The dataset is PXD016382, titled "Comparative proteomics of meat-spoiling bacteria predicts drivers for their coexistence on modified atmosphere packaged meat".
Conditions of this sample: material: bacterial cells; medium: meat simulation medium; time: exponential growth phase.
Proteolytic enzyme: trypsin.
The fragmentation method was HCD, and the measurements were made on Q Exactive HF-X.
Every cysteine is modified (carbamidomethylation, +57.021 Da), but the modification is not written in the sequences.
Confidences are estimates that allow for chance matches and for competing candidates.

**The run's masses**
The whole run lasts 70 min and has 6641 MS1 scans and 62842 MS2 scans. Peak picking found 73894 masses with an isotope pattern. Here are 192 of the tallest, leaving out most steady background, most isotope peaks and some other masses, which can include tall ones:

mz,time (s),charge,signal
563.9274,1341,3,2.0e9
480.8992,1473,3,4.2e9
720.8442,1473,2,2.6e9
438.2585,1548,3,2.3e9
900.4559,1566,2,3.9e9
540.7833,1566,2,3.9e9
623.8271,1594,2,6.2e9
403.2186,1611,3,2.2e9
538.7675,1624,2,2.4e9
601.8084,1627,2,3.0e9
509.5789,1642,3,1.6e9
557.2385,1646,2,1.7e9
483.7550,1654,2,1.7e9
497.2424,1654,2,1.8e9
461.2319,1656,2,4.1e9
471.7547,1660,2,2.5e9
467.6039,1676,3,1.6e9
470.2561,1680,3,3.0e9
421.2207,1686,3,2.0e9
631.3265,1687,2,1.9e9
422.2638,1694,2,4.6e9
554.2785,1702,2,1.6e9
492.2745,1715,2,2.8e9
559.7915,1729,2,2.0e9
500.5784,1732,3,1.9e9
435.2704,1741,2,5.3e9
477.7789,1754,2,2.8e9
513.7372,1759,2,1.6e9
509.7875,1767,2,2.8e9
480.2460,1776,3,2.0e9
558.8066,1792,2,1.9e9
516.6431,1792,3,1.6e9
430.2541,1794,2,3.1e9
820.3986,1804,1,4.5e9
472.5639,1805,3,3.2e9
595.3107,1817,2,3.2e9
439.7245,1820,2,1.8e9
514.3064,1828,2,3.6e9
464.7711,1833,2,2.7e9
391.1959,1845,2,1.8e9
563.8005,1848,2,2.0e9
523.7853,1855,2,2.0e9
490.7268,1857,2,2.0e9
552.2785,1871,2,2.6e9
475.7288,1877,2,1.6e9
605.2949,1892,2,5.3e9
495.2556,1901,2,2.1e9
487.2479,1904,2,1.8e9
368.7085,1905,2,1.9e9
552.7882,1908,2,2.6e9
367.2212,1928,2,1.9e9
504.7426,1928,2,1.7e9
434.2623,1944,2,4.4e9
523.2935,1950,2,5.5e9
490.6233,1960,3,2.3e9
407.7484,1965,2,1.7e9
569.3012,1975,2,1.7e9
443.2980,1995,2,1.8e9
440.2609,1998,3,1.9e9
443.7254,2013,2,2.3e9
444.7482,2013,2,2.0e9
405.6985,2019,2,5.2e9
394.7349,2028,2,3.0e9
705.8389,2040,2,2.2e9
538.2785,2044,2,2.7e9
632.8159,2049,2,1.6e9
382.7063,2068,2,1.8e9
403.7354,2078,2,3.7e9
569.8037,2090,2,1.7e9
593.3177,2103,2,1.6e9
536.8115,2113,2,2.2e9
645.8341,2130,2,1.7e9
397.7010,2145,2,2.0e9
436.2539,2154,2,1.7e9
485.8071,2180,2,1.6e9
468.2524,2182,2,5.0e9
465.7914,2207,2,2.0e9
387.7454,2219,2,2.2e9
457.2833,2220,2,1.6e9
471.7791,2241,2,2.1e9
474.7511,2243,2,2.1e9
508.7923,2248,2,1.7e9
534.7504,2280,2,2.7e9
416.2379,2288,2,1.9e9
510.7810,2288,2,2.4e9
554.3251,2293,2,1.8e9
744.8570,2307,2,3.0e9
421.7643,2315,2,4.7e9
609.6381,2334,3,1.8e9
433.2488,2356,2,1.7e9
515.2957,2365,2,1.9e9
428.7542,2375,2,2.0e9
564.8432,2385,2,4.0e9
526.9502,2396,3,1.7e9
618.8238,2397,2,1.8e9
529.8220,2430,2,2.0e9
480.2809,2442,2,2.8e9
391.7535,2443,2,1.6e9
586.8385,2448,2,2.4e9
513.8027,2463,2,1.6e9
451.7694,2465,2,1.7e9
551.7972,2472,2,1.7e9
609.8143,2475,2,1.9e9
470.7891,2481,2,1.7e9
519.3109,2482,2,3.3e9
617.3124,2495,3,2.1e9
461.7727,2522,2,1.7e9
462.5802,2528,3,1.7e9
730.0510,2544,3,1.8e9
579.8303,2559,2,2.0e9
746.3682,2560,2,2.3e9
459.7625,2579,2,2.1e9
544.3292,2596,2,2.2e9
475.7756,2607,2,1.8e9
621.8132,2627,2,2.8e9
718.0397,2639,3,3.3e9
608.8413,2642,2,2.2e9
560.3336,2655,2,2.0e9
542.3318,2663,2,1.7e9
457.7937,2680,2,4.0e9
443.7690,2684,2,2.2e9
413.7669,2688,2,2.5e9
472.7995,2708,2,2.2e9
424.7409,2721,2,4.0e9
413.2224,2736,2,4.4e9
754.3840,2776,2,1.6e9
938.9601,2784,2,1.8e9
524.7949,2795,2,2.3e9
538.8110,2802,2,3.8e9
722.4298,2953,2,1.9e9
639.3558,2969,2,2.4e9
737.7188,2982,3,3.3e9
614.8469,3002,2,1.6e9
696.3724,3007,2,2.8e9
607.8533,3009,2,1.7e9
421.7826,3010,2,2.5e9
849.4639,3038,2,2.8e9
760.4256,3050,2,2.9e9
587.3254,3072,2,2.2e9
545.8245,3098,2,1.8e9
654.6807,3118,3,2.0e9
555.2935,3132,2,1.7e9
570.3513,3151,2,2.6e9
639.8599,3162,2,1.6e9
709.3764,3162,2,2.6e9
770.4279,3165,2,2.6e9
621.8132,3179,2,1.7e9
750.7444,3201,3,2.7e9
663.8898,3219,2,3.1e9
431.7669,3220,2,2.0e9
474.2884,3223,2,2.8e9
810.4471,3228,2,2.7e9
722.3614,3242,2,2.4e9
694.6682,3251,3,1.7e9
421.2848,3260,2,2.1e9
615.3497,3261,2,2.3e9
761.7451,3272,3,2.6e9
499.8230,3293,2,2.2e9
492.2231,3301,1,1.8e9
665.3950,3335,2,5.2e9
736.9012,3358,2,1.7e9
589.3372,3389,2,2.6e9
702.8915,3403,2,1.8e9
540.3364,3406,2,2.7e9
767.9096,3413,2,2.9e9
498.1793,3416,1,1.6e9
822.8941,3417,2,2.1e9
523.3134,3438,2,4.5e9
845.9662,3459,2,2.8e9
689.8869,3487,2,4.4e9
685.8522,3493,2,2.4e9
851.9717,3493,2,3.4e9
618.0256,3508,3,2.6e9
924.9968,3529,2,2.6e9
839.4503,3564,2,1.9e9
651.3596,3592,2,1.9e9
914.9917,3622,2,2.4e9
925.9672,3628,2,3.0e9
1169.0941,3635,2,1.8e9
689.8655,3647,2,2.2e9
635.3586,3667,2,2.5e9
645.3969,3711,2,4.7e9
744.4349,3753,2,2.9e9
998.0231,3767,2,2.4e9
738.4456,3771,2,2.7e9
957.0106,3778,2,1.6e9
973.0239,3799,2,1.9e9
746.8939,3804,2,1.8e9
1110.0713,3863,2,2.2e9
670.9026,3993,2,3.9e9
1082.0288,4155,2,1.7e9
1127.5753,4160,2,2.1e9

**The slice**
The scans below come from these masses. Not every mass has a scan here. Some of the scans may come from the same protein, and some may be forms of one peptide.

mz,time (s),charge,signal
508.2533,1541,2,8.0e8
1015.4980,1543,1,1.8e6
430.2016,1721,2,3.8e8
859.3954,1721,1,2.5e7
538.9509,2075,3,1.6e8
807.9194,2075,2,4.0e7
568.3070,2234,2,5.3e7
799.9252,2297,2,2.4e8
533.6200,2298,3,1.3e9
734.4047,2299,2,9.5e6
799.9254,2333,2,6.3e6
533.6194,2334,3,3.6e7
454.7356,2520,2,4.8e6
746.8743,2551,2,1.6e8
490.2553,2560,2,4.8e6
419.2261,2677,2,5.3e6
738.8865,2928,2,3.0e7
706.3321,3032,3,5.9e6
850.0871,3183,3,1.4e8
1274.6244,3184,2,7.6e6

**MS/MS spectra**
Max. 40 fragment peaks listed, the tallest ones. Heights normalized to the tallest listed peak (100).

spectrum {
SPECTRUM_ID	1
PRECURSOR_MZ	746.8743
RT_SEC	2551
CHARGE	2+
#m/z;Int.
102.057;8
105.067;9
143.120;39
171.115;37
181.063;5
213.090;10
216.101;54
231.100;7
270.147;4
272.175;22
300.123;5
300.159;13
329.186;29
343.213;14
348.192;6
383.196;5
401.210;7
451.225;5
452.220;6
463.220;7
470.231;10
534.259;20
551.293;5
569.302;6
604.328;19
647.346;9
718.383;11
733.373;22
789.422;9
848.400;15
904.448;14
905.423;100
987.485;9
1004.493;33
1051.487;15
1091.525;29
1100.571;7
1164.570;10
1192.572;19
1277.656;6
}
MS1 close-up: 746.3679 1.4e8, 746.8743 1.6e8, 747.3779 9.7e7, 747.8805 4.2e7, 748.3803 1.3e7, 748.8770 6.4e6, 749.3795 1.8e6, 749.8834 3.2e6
Annotated peaks: y3 +NSK = 348.192 | y4 +D = 463.220 | y5 +A = 534.259 | y6 +I = 647.346 | y7 +A = 718.383 | y8 +A = 789.422 | y9 +D = 904.448 | y10 +M[Oxidation] = 1051.487 | y11 +L = 1164.570 | y12 +L = 1277.656 | b2 +SQ = 216.101 | b3 +L = 329.186 | y10-64 = 987.485 | y11-64 = 1100.571
Best match: SQLLM[Oxidation]DAAIADNSK (confidence 0.90)
Likely also present: GLETSVGDEGGFAPR (2+), giving b2 = 171.115 | y2 = 272.175 | b3 = 300.159 | y3 = 343.213 | b4 = 401.210 | y6 = 604.328 | y7 = 733.373 | y8 = 848.400 | y9 = 905.423 | y10 = 1004.493 | y11 = 1091.525 | y12 = 1192.572

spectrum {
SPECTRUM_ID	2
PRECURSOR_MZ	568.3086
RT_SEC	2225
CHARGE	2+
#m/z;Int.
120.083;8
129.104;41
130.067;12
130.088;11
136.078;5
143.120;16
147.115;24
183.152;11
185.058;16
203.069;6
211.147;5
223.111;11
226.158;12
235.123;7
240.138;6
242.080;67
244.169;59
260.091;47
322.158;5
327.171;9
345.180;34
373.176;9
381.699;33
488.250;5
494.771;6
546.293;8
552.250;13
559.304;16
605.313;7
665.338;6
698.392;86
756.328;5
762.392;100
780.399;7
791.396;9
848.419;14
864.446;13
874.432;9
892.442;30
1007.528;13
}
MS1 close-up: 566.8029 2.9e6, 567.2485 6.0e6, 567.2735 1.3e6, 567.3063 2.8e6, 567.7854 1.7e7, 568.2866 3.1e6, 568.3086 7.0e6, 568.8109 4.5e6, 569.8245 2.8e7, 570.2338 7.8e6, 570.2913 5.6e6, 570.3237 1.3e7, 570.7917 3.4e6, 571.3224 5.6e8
Annotated peaks: y1 +K = 147.115 | y2 +P = 244.169 | b5 = 605.313 | b6 +W = 791.396 | b7 +T = 892.442 | y1-18 = 129.104 | y1-17 = 130.088 | y2-18 = 226.158 | b7-18 = 874.432 | a7 = 864.446 | precursor-18^2+ = 559.304 | imm. F = 120.083
Best match: RAFETWTPK (confidence 0.99)

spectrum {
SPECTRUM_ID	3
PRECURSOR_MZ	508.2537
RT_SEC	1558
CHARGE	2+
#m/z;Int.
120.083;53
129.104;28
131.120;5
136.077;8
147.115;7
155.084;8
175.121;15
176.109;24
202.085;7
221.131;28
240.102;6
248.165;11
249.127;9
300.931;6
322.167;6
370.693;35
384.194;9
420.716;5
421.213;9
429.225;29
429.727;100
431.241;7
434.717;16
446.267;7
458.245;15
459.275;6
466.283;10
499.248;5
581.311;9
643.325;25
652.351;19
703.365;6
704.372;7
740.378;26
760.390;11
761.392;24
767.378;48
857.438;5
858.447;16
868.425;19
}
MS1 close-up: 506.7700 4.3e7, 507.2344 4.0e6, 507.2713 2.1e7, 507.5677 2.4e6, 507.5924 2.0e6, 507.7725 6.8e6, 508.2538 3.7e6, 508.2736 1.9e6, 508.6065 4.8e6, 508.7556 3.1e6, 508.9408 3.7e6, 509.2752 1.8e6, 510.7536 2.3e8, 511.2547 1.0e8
Annotated peaks: y1 +R = 175.121 | y3 +YK = 466.283 | y4 +D = 581.311 | y5 +A = 652.351 | y6 +D = 767.378 | y6^2+ = 384.194 | y7 +T = 868.425 | y7^2+ = 434.717 | b2 +FT = 249.127 | a2 = 221.131 | precursor-18^2+ = 499.248 | imm. F = 120.083 | imm. Y = 136.077
Best match: FTDADYKR (confidence 0.99)

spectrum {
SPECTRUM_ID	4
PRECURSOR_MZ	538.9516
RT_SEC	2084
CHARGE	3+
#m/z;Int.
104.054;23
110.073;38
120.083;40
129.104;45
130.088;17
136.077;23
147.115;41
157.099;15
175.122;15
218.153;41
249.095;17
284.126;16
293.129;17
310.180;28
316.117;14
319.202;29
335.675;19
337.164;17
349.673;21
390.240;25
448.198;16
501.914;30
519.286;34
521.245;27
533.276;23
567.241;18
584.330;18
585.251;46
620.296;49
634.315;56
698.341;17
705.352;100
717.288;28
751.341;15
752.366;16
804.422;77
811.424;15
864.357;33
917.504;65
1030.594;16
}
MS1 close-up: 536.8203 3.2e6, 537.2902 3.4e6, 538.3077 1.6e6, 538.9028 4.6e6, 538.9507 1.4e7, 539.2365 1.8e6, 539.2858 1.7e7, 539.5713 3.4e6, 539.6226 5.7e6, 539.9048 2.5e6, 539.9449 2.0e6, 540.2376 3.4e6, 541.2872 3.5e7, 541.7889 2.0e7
Annotated peaks: y1 +K = 147.115 | y2 +A = 218.153 | y3 +T = 319.202 | y4 +A = 390.240 | y5 +E = 519.286 | y6 +D = 634.315 | y7 +A = 705.352 | y8 +V = 804.422 | y9 +L = 917.504 | y10 +I = 1030.594 | y11^2+ +H = 584.330 | b2 +M[Oxidation]T = 249.095 | b5 +AQH = 585.251 | b5^2+ = 293.129 | b6 +I = 698.341 | b6^2+ = 349.673 | b7 +L = 811.424 | y1-18 = 129.104 | y1-17 = 130.088 | b5-18 = 567.241 | b5-18^2+ = 284.126 | precursor-17^3+ = 533.276 | int. ADE = 316.117 | imm. M = 104.054 | imm. H = 110.073
Best match: M[Oxidation]TAQHILVADEATAK (confidence 0.99)

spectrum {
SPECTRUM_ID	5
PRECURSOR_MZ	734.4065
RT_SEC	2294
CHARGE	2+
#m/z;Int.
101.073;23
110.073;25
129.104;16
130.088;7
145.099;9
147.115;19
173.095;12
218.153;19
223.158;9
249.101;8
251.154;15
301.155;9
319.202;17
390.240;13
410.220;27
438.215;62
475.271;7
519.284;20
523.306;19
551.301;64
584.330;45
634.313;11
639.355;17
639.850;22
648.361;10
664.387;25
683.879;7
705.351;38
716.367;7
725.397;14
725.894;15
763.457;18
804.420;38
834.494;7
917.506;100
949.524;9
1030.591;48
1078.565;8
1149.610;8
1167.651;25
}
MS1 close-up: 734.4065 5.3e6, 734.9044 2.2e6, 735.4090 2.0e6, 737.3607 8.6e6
Relative to scan 4, the neutral mass is about 147.03 Da lighter. Recurring here: that scan's y4, y5, y6, y7, y8, y9, y10 and y11^2+. Shifted by that mass: scan 4's b5 to 438.215 (b4 here), b6 to 551.301 (b5 here), b7 to 664.387 (b6 here).
Annotated peaks: y1 +K = 147.115 | y2 +A = 218.153 | y3 +T = 319.202 | y4 +A = 390.240 | y5 +E = 519.284 | y6 +D = 634.313 | y7 +A = 705.351 | y8 +V = 804.420 | y9 +L = 917.506 | y10 +I = 1030.591 | y11 +H = 1167.651 | y11^2+ = 584.330 | y12^2+ +Q = 648.361 | y13^2+ +A = 683.879 | b2 +TA = 173.095 | b3 +Q = 301.155 | b4 +H = 438.215 | b5 +I = 551.301 | b6 +L = 664.387 | b7 +V = 763.457 | b8 +A = 834.494 | b9 +D = 949.524 | b10 +E = 1078.565 | b11 +A = 1149.610 | y1-18 = 129.104 | y1-17 = 130.088 | y12-18^2+ = 639.355 | y12-17^2+ = 639.850 | a2 = 145.099 | a4 = 410.220 | a5 = 523.306 | precursor-18^2+ = 725.397 | precursor-17^2+ = 725.894 | int. HI-28 = 223.158 | int. HI = 251.154 | imm. Q = 101.073 | imm. H = 110.073
Best match: TAQHILVADEATAK (confidence 0.99)

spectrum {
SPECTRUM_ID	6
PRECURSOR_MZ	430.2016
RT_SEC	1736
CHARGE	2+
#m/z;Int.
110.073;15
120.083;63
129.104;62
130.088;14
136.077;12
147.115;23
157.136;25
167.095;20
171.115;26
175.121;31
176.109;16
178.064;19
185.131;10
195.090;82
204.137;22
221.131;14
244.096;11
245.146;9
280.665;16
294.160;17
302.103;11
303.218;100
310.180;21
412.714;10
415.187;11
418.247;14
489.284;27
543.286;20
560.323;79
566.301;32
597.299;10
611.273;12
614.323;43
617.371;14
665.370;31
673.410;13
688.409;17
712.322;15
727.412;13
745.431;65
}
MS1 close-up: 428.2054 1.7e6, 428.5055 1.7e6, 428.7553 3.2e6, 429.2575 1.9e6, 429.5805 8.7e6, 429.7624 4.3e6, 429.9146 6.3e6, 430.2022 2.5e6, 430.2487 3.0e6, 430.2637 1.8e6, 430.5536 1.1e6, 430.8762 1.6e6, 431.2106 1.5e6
Against scan 3, this peptide measures about 156.10 Da lighter. Moved by the same mass: scan 3's y3 to 310.180 (y2 here), y6 to 611.273 (y5 here), y7 to 712.322 (y6 here).
Annotated peaks: y1 +K = 147.115 | y2 +Y = 310.180 | y5 +DAD = 611.273 | y6 +T = 712.322 | y1-17 = 130.088 | a2 = 221.131 | imm. F = 120.083 | imm. Y = 136.077
Best match: FTDADYK (confidence 0.85); alternatively FDGETYK (confidence 0.10)
More than one sequence is compatible with the scan.

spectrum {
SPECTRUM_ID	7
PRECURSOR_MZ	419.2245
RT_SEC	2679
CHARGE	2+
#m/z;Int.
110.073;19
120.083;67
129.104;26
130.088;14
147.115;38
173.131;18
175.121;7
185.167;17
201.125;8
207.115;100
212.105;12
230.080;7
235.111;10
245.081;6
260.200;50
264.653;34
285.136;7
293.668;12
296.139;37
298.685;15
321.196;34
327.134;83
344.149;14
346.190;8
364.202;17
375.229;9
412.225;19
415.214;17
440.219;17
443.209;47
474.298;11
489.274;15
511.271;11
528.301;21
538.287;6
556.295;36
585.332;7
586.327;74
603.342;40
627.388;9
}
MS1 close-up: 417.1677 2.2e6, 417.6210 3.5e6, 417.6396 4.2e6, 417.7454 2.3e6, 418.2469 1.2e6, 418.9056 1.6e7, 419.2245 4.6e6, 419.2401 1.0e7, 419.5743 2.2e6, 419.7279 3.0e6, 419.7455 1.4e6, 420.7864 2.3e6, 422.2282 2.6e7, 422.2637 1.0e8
Annotated peaks: y1 +K = 147.115 | y2 +L = 260.200 | y4 +DV = 474.298 | y5 +E = 603.342 | b2 +SF = 235.111 | y1-18 = 129.104 | y1-17 = 130.088 | y5-18 = 585.332 | a2 = 207.115 | int. EDV = 344.149 | imm. F = 120.083
Best match: SFEDVLK (confidence 0.98)

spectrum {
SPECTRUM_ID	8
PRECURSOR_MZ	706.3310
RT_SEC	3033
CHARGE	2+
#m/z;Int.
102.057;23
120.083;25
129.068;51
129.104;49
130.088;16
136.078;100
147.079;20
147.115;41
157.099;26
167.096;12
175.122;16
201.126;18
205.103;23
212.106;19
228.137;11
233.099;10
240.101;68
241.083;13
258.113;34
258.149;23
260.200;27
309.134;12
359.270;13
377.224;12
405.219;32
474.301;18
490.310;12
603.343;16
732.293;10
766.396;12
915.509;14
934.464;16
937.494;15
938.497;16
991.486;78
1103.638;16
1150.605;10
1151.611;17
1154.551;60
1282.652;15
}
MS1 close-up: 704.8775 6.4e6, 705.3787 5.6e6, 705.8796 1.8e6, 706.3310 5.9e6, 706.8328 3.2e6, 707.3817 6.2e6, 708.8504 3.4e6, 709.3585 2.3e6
Compared with scan 7, the neutral mass is about 574.21 Da heavier. Shared peaks include scan 7's y1, y2, y4 and y5.
Annotated peaks: y1 +K = 147.115 | y2 +L = 260.200 | y3 +V = 359.270 | y4 +D = 474.301 | y5 +E = 603.343 | y8 +D[Dehydrated]SF = 934.464 | y9 +G = 991.486 | y10 +Y = 1154.551 | b2 +EQ = 258.113 | y1-18 = 129.104 | y1-17 = 130.088 | b2-18 = 240.101 | b2-17 = 241.083 | a1 = 102.057 | imm. F = 120.083 | imm. Y = 136.078
Best match: EQYGD[Dehydrated]SFEDVLK (confidence 0.60); alternatively EQYGDS[Dehydrated]FEDVLK (confidence 0.25); alternatively something else (confidence 0.15)
The fragments leave the site open.

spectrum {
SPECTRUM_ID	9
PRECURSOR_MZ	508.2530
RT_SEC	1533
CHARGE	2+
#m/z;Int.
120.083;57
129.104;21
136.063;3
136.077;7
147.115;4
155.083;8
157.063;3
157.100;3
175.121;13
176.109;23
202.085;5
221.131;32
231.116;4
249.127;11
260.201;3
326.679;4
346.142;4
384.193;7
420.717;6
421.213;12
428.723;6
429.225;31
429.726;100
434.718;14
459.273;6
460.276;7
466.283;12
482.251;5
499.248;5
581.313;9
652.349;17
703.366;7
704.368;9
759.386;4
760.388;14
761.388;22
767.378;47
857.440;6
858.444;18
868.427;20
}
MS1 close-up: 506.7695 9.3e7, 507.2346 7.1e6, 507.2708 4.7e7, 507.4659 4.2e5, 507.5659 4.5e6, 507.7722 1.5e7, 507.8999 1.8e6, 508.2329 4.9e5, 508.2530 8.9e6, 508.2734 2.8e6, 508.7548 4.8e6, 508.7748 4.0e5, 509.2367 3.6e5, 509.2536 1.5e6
The same precursor as scan 3 and at about the same time. Recurring here: that scan's y1, y3, y4, y5, y6, y6^2+, y7 and y7^2+.
Annotated peaks: y1 +R = 175.121 | y3 +YK = 466.283 | y4 +D = 581.313 | y5 +A = 652.349 | y5^2+ = 326.679 | y6 +D = 767.378 | y6^2+ = 384.193 | y7 +T = 868.427 | y7^2+ = 434.718 | b2 +FT = 249.127 | b2-18 = 231.116 | b3-18 = 346.142 | a2 = 221.131 | precursor-18^2+ = 499.248 | imm. F = 120.083 | imm. Y = 136.077
Best match: FTDADYKR (confidence 0.99)

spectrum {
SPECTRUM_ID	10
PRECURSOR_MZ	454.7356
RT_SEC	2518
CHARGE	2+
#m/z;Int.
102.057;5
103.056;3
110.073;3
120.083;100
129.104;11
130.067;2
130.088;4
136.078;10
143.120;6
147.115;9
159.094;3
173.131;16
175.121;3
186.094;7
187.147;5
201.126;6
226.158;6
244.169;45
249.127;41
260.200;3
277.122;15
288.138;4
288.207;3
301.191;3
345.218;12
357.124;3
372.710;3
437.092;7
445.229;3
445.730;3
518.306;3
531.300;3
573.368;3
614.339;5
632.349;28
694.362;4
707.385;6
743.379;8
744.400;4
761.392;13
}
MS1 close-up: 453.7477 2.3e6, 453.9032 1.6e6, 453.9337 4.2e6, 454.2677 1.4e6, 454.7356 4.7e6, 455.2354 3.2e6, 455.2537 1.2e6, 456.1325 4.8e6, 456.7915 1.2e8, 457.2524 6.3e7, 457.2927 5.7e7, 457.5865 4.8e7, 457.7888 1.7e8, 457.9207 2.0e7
Annotated peaks: y1 +K = 147.115 | y2 +P = 244.169 | y3 +T = 345.218 | y4 +W = 531.300 | y5 +T = 632.349 | y6 +E = 761.392 | b2 +FE = 277.122 | y1-18 = 129.104 | y1-17 = 130.088 | y2-18 = 226.158 | y5-18 = 614.339 | y6-18 = 743.379 | a2 = 249.127 | precursor-18^2+ = 445.730 | int. TW = 288.138 | imm. E = 102.057 | imm. F = 120.083 | imm. W = 159.094
Best match: FETWTPK (confidence 0.99)

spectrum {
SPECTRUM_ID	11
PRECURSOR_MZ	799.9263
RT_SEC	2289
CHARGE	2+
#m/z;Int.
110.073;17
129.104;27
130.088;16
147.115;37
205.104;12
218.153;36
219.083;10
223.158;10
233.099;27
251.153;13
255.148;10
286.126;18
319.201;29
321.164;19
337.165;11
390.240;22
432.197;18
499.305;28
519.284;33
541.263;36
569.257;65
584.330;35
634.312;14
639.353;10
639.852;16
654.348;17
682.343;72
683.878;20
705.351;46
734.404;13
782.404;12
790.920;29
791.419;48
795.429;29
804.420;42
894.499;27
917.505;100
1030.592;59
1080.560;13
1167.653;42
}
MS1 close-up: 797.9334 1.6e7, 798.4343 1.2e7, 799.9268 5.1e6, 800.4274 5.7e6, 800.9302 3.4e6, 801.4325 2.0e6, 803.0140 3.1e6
Compared with scan 4, the neutral mass is about 15.99 Da lighter. The peaks in common include that scan's y4, y5, y6, y7, y8, y9, y10 and y11^2+. Shifted by that mass: scan 4's b2 to 233.099, b5 to 569.257, b6 to 682.343, b7 to 795.429.
Annotated peaks: y1 +K = 147.115 | y2 +A = 218.153 | y3 +T = 319.201 | y4 +A = 390.240 | y5 +E = 519.284 | y6 +D = 634.312 | y7 +A = 705.351 | y8 +V = 804.420 | y9 +L = 917.505 | y10 +I = 1030.592 | y11 +H = 1167.653 | y11^2+ = 584.330 | y13^2+ +AQ = 683.878 | y14^2+ +T = 734.404 | b2 +MT = 233.099 | b4 +AQ = 432.197 | b5 +H = 569.257 | b6 +I = 682.343 | b7 +L = 795.429 | b8 +V = 894.499 | b10 +AD = 1080.560 | y1-18 = 129.104 | y1-17 = 130.088 | y12-18^2+ = 639.353 | y12-17^2+ = 639.852 | b3-18 = 286.126 | a2 = 205.104 | a5 = 541.263 | a6 = 654.348 | precursor-18^2+ = 790.920 | precursor-17^2+ = 791.419 | int. HI-28 = 223.158 | int. HI = 251.153 | int. AQH = 337.165 | imm. H = 110.073
Best match: MTAQHILVADEATAK (confidence 0.99)

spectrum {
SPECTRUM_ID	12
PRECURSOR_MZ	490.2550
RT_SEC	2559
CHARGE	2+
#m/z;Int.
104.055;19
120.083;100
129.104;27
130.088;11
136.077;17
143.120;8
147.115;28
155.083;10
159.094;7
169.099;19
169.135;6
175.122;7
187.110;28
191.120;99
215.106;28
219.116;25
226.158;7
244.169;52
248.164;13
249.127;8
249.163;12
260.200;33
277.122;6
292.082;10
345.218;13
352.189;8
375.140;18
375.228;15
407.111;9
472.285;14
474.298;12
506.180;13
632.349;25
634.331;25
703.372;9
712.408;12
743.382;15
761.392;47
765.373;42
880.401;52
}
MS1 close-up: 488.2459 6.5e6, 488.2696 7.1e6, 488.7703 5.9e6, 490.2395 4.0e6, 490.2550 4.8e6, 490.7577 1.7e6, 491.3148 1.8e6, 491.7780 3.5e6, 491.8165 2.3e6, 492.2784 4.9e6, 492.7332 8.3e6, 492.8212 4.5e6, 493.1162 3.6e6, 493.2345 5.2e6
Relative to scan 10, this peptide measures about 71.04 Da heavier. The peaks in common include that scan's y1, y2, y3, y5 and y6.
Annotated peaks: y1 +K = 147.115 | y2 +P = 244.169 | y3 +T = 345.218 | y5 +TW = 632.349 | y6 +E = 761.392 | b2 +AF = 219.116 | y1-18 = 129.104 | y1-17 = 130.088 | y2-18 = 226.158 | y6-18 = 743.382 | a2 = 191.120 | int. FE-28 = 249.127 | int. FE = 277.122 | imm. F = 120.083 | imm. W = 159.094
Best match: AFETWTPK (confidence 0.99)
Likely also present: VDMCVDLK (2+), giving b2 = 215.106 | y2 = 260.200 | y3 = 375.228 | y4 = 474.298 | b4 = 506.180 | y5 = 634.331 | y6 = 765.373 | y7 = 880.401

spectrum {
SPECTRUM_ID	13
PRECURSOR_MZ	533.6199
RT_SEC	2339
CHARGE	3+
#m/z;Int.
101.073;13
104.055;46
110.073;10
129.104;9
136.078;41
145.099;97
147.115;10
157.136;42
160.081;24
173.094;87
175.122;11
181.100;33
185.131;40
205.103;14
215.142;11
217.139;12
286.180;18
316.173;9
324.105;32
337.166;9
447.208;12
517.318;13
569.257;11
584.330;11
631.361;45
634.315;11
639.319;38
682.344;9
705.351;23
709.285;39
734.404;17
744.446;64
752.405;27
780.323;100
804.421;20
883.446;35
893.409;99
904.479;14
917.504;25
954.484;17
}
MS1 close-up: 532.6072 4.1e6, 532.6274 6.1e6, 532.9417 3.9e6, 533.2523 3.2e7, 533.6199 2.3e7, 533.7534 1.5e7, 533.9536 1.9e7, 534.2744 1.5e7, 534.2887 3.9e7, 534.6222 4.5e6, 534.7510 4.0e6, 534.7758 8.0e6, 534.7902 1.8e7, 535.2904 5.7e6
The same neutral mass as scan 11, in a different charge state. Recurring here: that scan's b6, y1, y6, y7, y8, y9, y11^2+ and y14^2+.
Annotated peaks: y1 +K = 147.115 | y6 = 634.315 | y7 +A = 705.351 | y8 +V = 804.421 | y9 +L = 917.504 | y11^2+ +HI = 584.330 | y14^2+ +TAQ = 734.404 | b5 = 569.257 | b6 +I = 682.344 | y1-18 = 129.104 | a2 = 205.103 | imm. Q = 101.073 | imm. M = 104.055 | imm. H = 110.073
Best match: MTAQHILVADEATAK (confidence 0.99)
Likely also present: YCINSAALR (2+), giving y1 = 175.122 | b2 = 324.105 | y5 = 517.318 | y6 = 631.361 | y7 = 744.446 | y8 = 904.479

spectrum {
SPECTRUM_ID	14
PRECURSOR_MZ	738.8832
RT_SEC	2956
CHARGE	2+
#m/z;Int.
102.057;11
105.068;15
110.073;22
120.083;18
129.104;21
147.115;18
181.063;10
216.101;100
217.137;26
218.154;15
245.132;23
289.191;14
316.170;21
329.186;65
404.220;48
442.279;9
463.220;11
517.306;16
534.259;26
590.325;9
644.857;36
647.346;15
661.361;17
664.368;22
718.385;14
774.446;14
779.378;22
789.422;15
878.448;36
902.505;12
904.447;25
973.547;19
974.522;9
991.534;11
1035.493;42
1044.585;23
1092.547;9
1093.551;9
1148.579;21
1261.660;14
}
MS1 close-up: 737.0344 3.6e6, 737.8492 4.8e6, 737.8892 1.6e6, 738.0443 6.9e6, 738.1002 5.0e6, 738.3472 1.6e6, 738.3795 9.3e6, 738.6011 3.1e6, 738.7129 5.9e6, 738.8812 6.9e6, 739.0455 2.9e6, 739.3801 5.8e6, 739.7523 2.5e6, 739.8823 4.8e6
Compared with scan 1, this peptide measures about 15.98 Da lighter. The peaks in common include that scan's b2, b3, y4, y5, y6, y7, y8 and y9. Moved by the same mass: that scan's y10 to 1035.493, y11 to 1148.579, y12 to 1261.660.
Annotated peaks: y1 +K = 147.115 | y4 +DNS = 463.220 | y5 +A = 534.259 | y6 +I = 647.346 | y7 +A = 718.385 | y8 +A = 789.422 | y9 +D = 904.447 | y10 +M = 1035.493 | y11 +L = 1148.579 | y12 +L = 1261.660 | b2 +SQ = 216.101 | b3 +L = 329.186 | y1-18 = 129.104
Best match: SQLLMDAAIADNSK (confidence 0.99)
Likely also present: STPFAAQLAAETAAK (2+), giving y2 = 218.154 | y3 = 289.191 | y6 = 590.325 | y7 = 661.361 | y8 = 774.446 | y9 = 902.505 | y10 = 973.547 | y11 = 1044.585

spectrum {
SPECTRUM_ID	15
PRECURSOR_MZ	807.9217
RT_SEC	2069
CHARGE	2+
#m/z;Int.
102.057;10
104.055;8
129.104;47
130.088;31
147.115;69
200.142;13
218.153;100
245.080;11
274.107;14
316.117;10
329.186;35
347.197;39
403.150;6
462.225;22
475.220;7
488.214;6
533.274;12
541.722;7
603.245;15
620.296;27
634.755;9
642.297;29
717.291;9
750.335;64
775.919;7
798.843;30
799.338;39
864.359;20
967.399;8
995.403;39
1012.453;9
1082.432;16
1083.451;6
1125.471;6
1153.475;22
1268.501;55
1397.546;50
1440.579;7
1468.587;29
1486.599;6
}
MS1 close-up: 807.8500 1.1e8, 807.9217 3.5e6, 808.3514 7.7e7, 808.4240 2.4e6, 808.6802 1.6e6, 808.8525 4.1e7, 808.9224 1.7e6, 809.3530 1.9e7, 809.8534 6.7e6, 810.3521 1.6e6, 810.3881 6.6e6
Annotated peaks: y1 +K = 147.115 | y2 +A = 218.153 | y1-18 = 129.104 | y1-17 = 130.088 | imm. M = 104.055
Best match: M[Oxidation]TAQHILVADEATAK (confidence 0.60); alternatively something else (confidence 0.40)

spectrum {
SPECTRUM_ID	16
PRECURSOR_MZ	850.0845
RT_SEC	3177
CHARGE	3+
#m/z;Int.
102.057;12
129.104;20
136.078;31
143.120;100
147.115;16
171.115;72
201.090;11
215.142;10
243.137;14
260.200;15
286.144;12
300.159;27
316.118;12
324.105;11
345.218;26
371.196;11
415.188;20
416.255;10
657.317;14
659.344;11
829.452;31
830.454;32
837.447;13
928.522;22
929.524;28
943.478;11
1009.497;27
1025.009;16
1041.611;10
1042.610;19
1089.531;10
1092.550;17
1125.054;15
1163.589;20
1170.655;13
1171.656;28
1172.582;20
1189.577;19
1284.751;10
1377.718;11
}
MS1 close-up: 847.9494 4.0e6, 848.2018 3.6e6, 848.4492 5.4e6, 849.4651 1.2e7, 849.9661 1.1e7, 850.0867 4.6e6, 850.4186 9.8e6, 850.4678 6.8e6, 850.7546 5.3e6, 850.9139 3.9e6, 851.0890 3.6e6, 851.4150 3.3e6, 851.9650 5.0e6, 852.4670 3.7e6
Annotated peaks: y1 +K = 147.115 | y2 +L = 260.200 | y7 = 837.447 | y9 +GD = 1009.497 | y16^2+ = 943.478 | y17^2+ +Y = 1025.009 | y18^2+ +E = 1089.531 | y19^2+ +A = 1125.054 | y20^2+ +E = 1189.577 | b2 +AV = 171.115 | b3 +E = 300.159 | b4 +A = 371.196 | y1-18 = 129.104 | a2 = 143.120 | int. EA = 201.090 | int. TL = 215.142 | imm. E = 102.057 | imm. Y = 136.078
Best match: AVEAEYNTLKEQYGDSFEDVLK (confidence 0.90)
Likely also present: VGEEIEIVGINEAPTK (2+), giving b3 = 286.144 | y3 = 345.218 | b4 = 415.188 | y4 = 416.255 | b6 = 657.317 | y6 = 659.344 | y8 = 829.452 | y9 = 928.522 | y10 = 1041.611 | y11 = 1170.655

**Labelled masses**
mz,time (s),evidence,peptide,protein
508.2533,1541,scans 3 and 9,FTDADYKR,prsA
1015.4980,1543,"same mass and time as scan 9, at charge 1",FTDADYKR,prsA
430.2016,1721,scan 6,FTDADYK,prsA
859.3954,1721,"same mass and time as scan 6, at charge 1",FTDADYK,prsA
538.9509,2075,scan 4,M[Oxidation]TAQHILVADEATAK,prsA
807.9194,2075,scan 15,M[Oxidation]TAQHILVADEATAK (uncertain),"prsA, if the peptide is right"
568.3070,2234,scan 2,RAFETWTPK,prsA
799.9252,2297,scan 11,MTAQHILVADEATAK,prsA
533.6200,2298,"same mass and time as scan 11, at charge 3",MTAQHILVADEATAK,prsA
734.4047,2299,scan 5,TAQHILVADEATAK,prsA
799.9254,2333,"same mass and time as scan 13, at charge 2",MTAQHILVADEATAK,prsA
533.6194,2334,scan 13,MTAQHILVADEATAK,prsA
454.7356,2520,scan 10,FETWTPK,prsA
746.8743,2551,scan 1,SQLLM[Oxidation]DAAIADNSK,prsA
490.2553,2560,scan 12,AFETWTPK,prsA
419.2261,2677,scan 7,SFEDVLK,prsA
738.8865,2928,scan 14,SQLLMDAAIADNSK,prsA
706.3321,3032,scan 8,EQYGD[Dehydrated]SFEDVLK (site uncertain),prsA
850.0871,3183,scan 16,AVEAEYNTLKEQYGDSFEDVLK,prsA
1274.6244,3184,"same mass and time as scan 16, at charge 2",AVEAEYNTLKEQYGDSFEDVLK,prsA

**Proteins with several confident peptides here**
- Scans 1, 2, 3, 4, 5, 6, 7, 8, 9, 10, 11, 12, 13, 14 and 16: 11 peptides of Foldase protein PrsA (prsA, A0AAW9K2S6). These scans cover residues 74-95 and 110-154 of its 299 residues. Scan 15 may belong here too.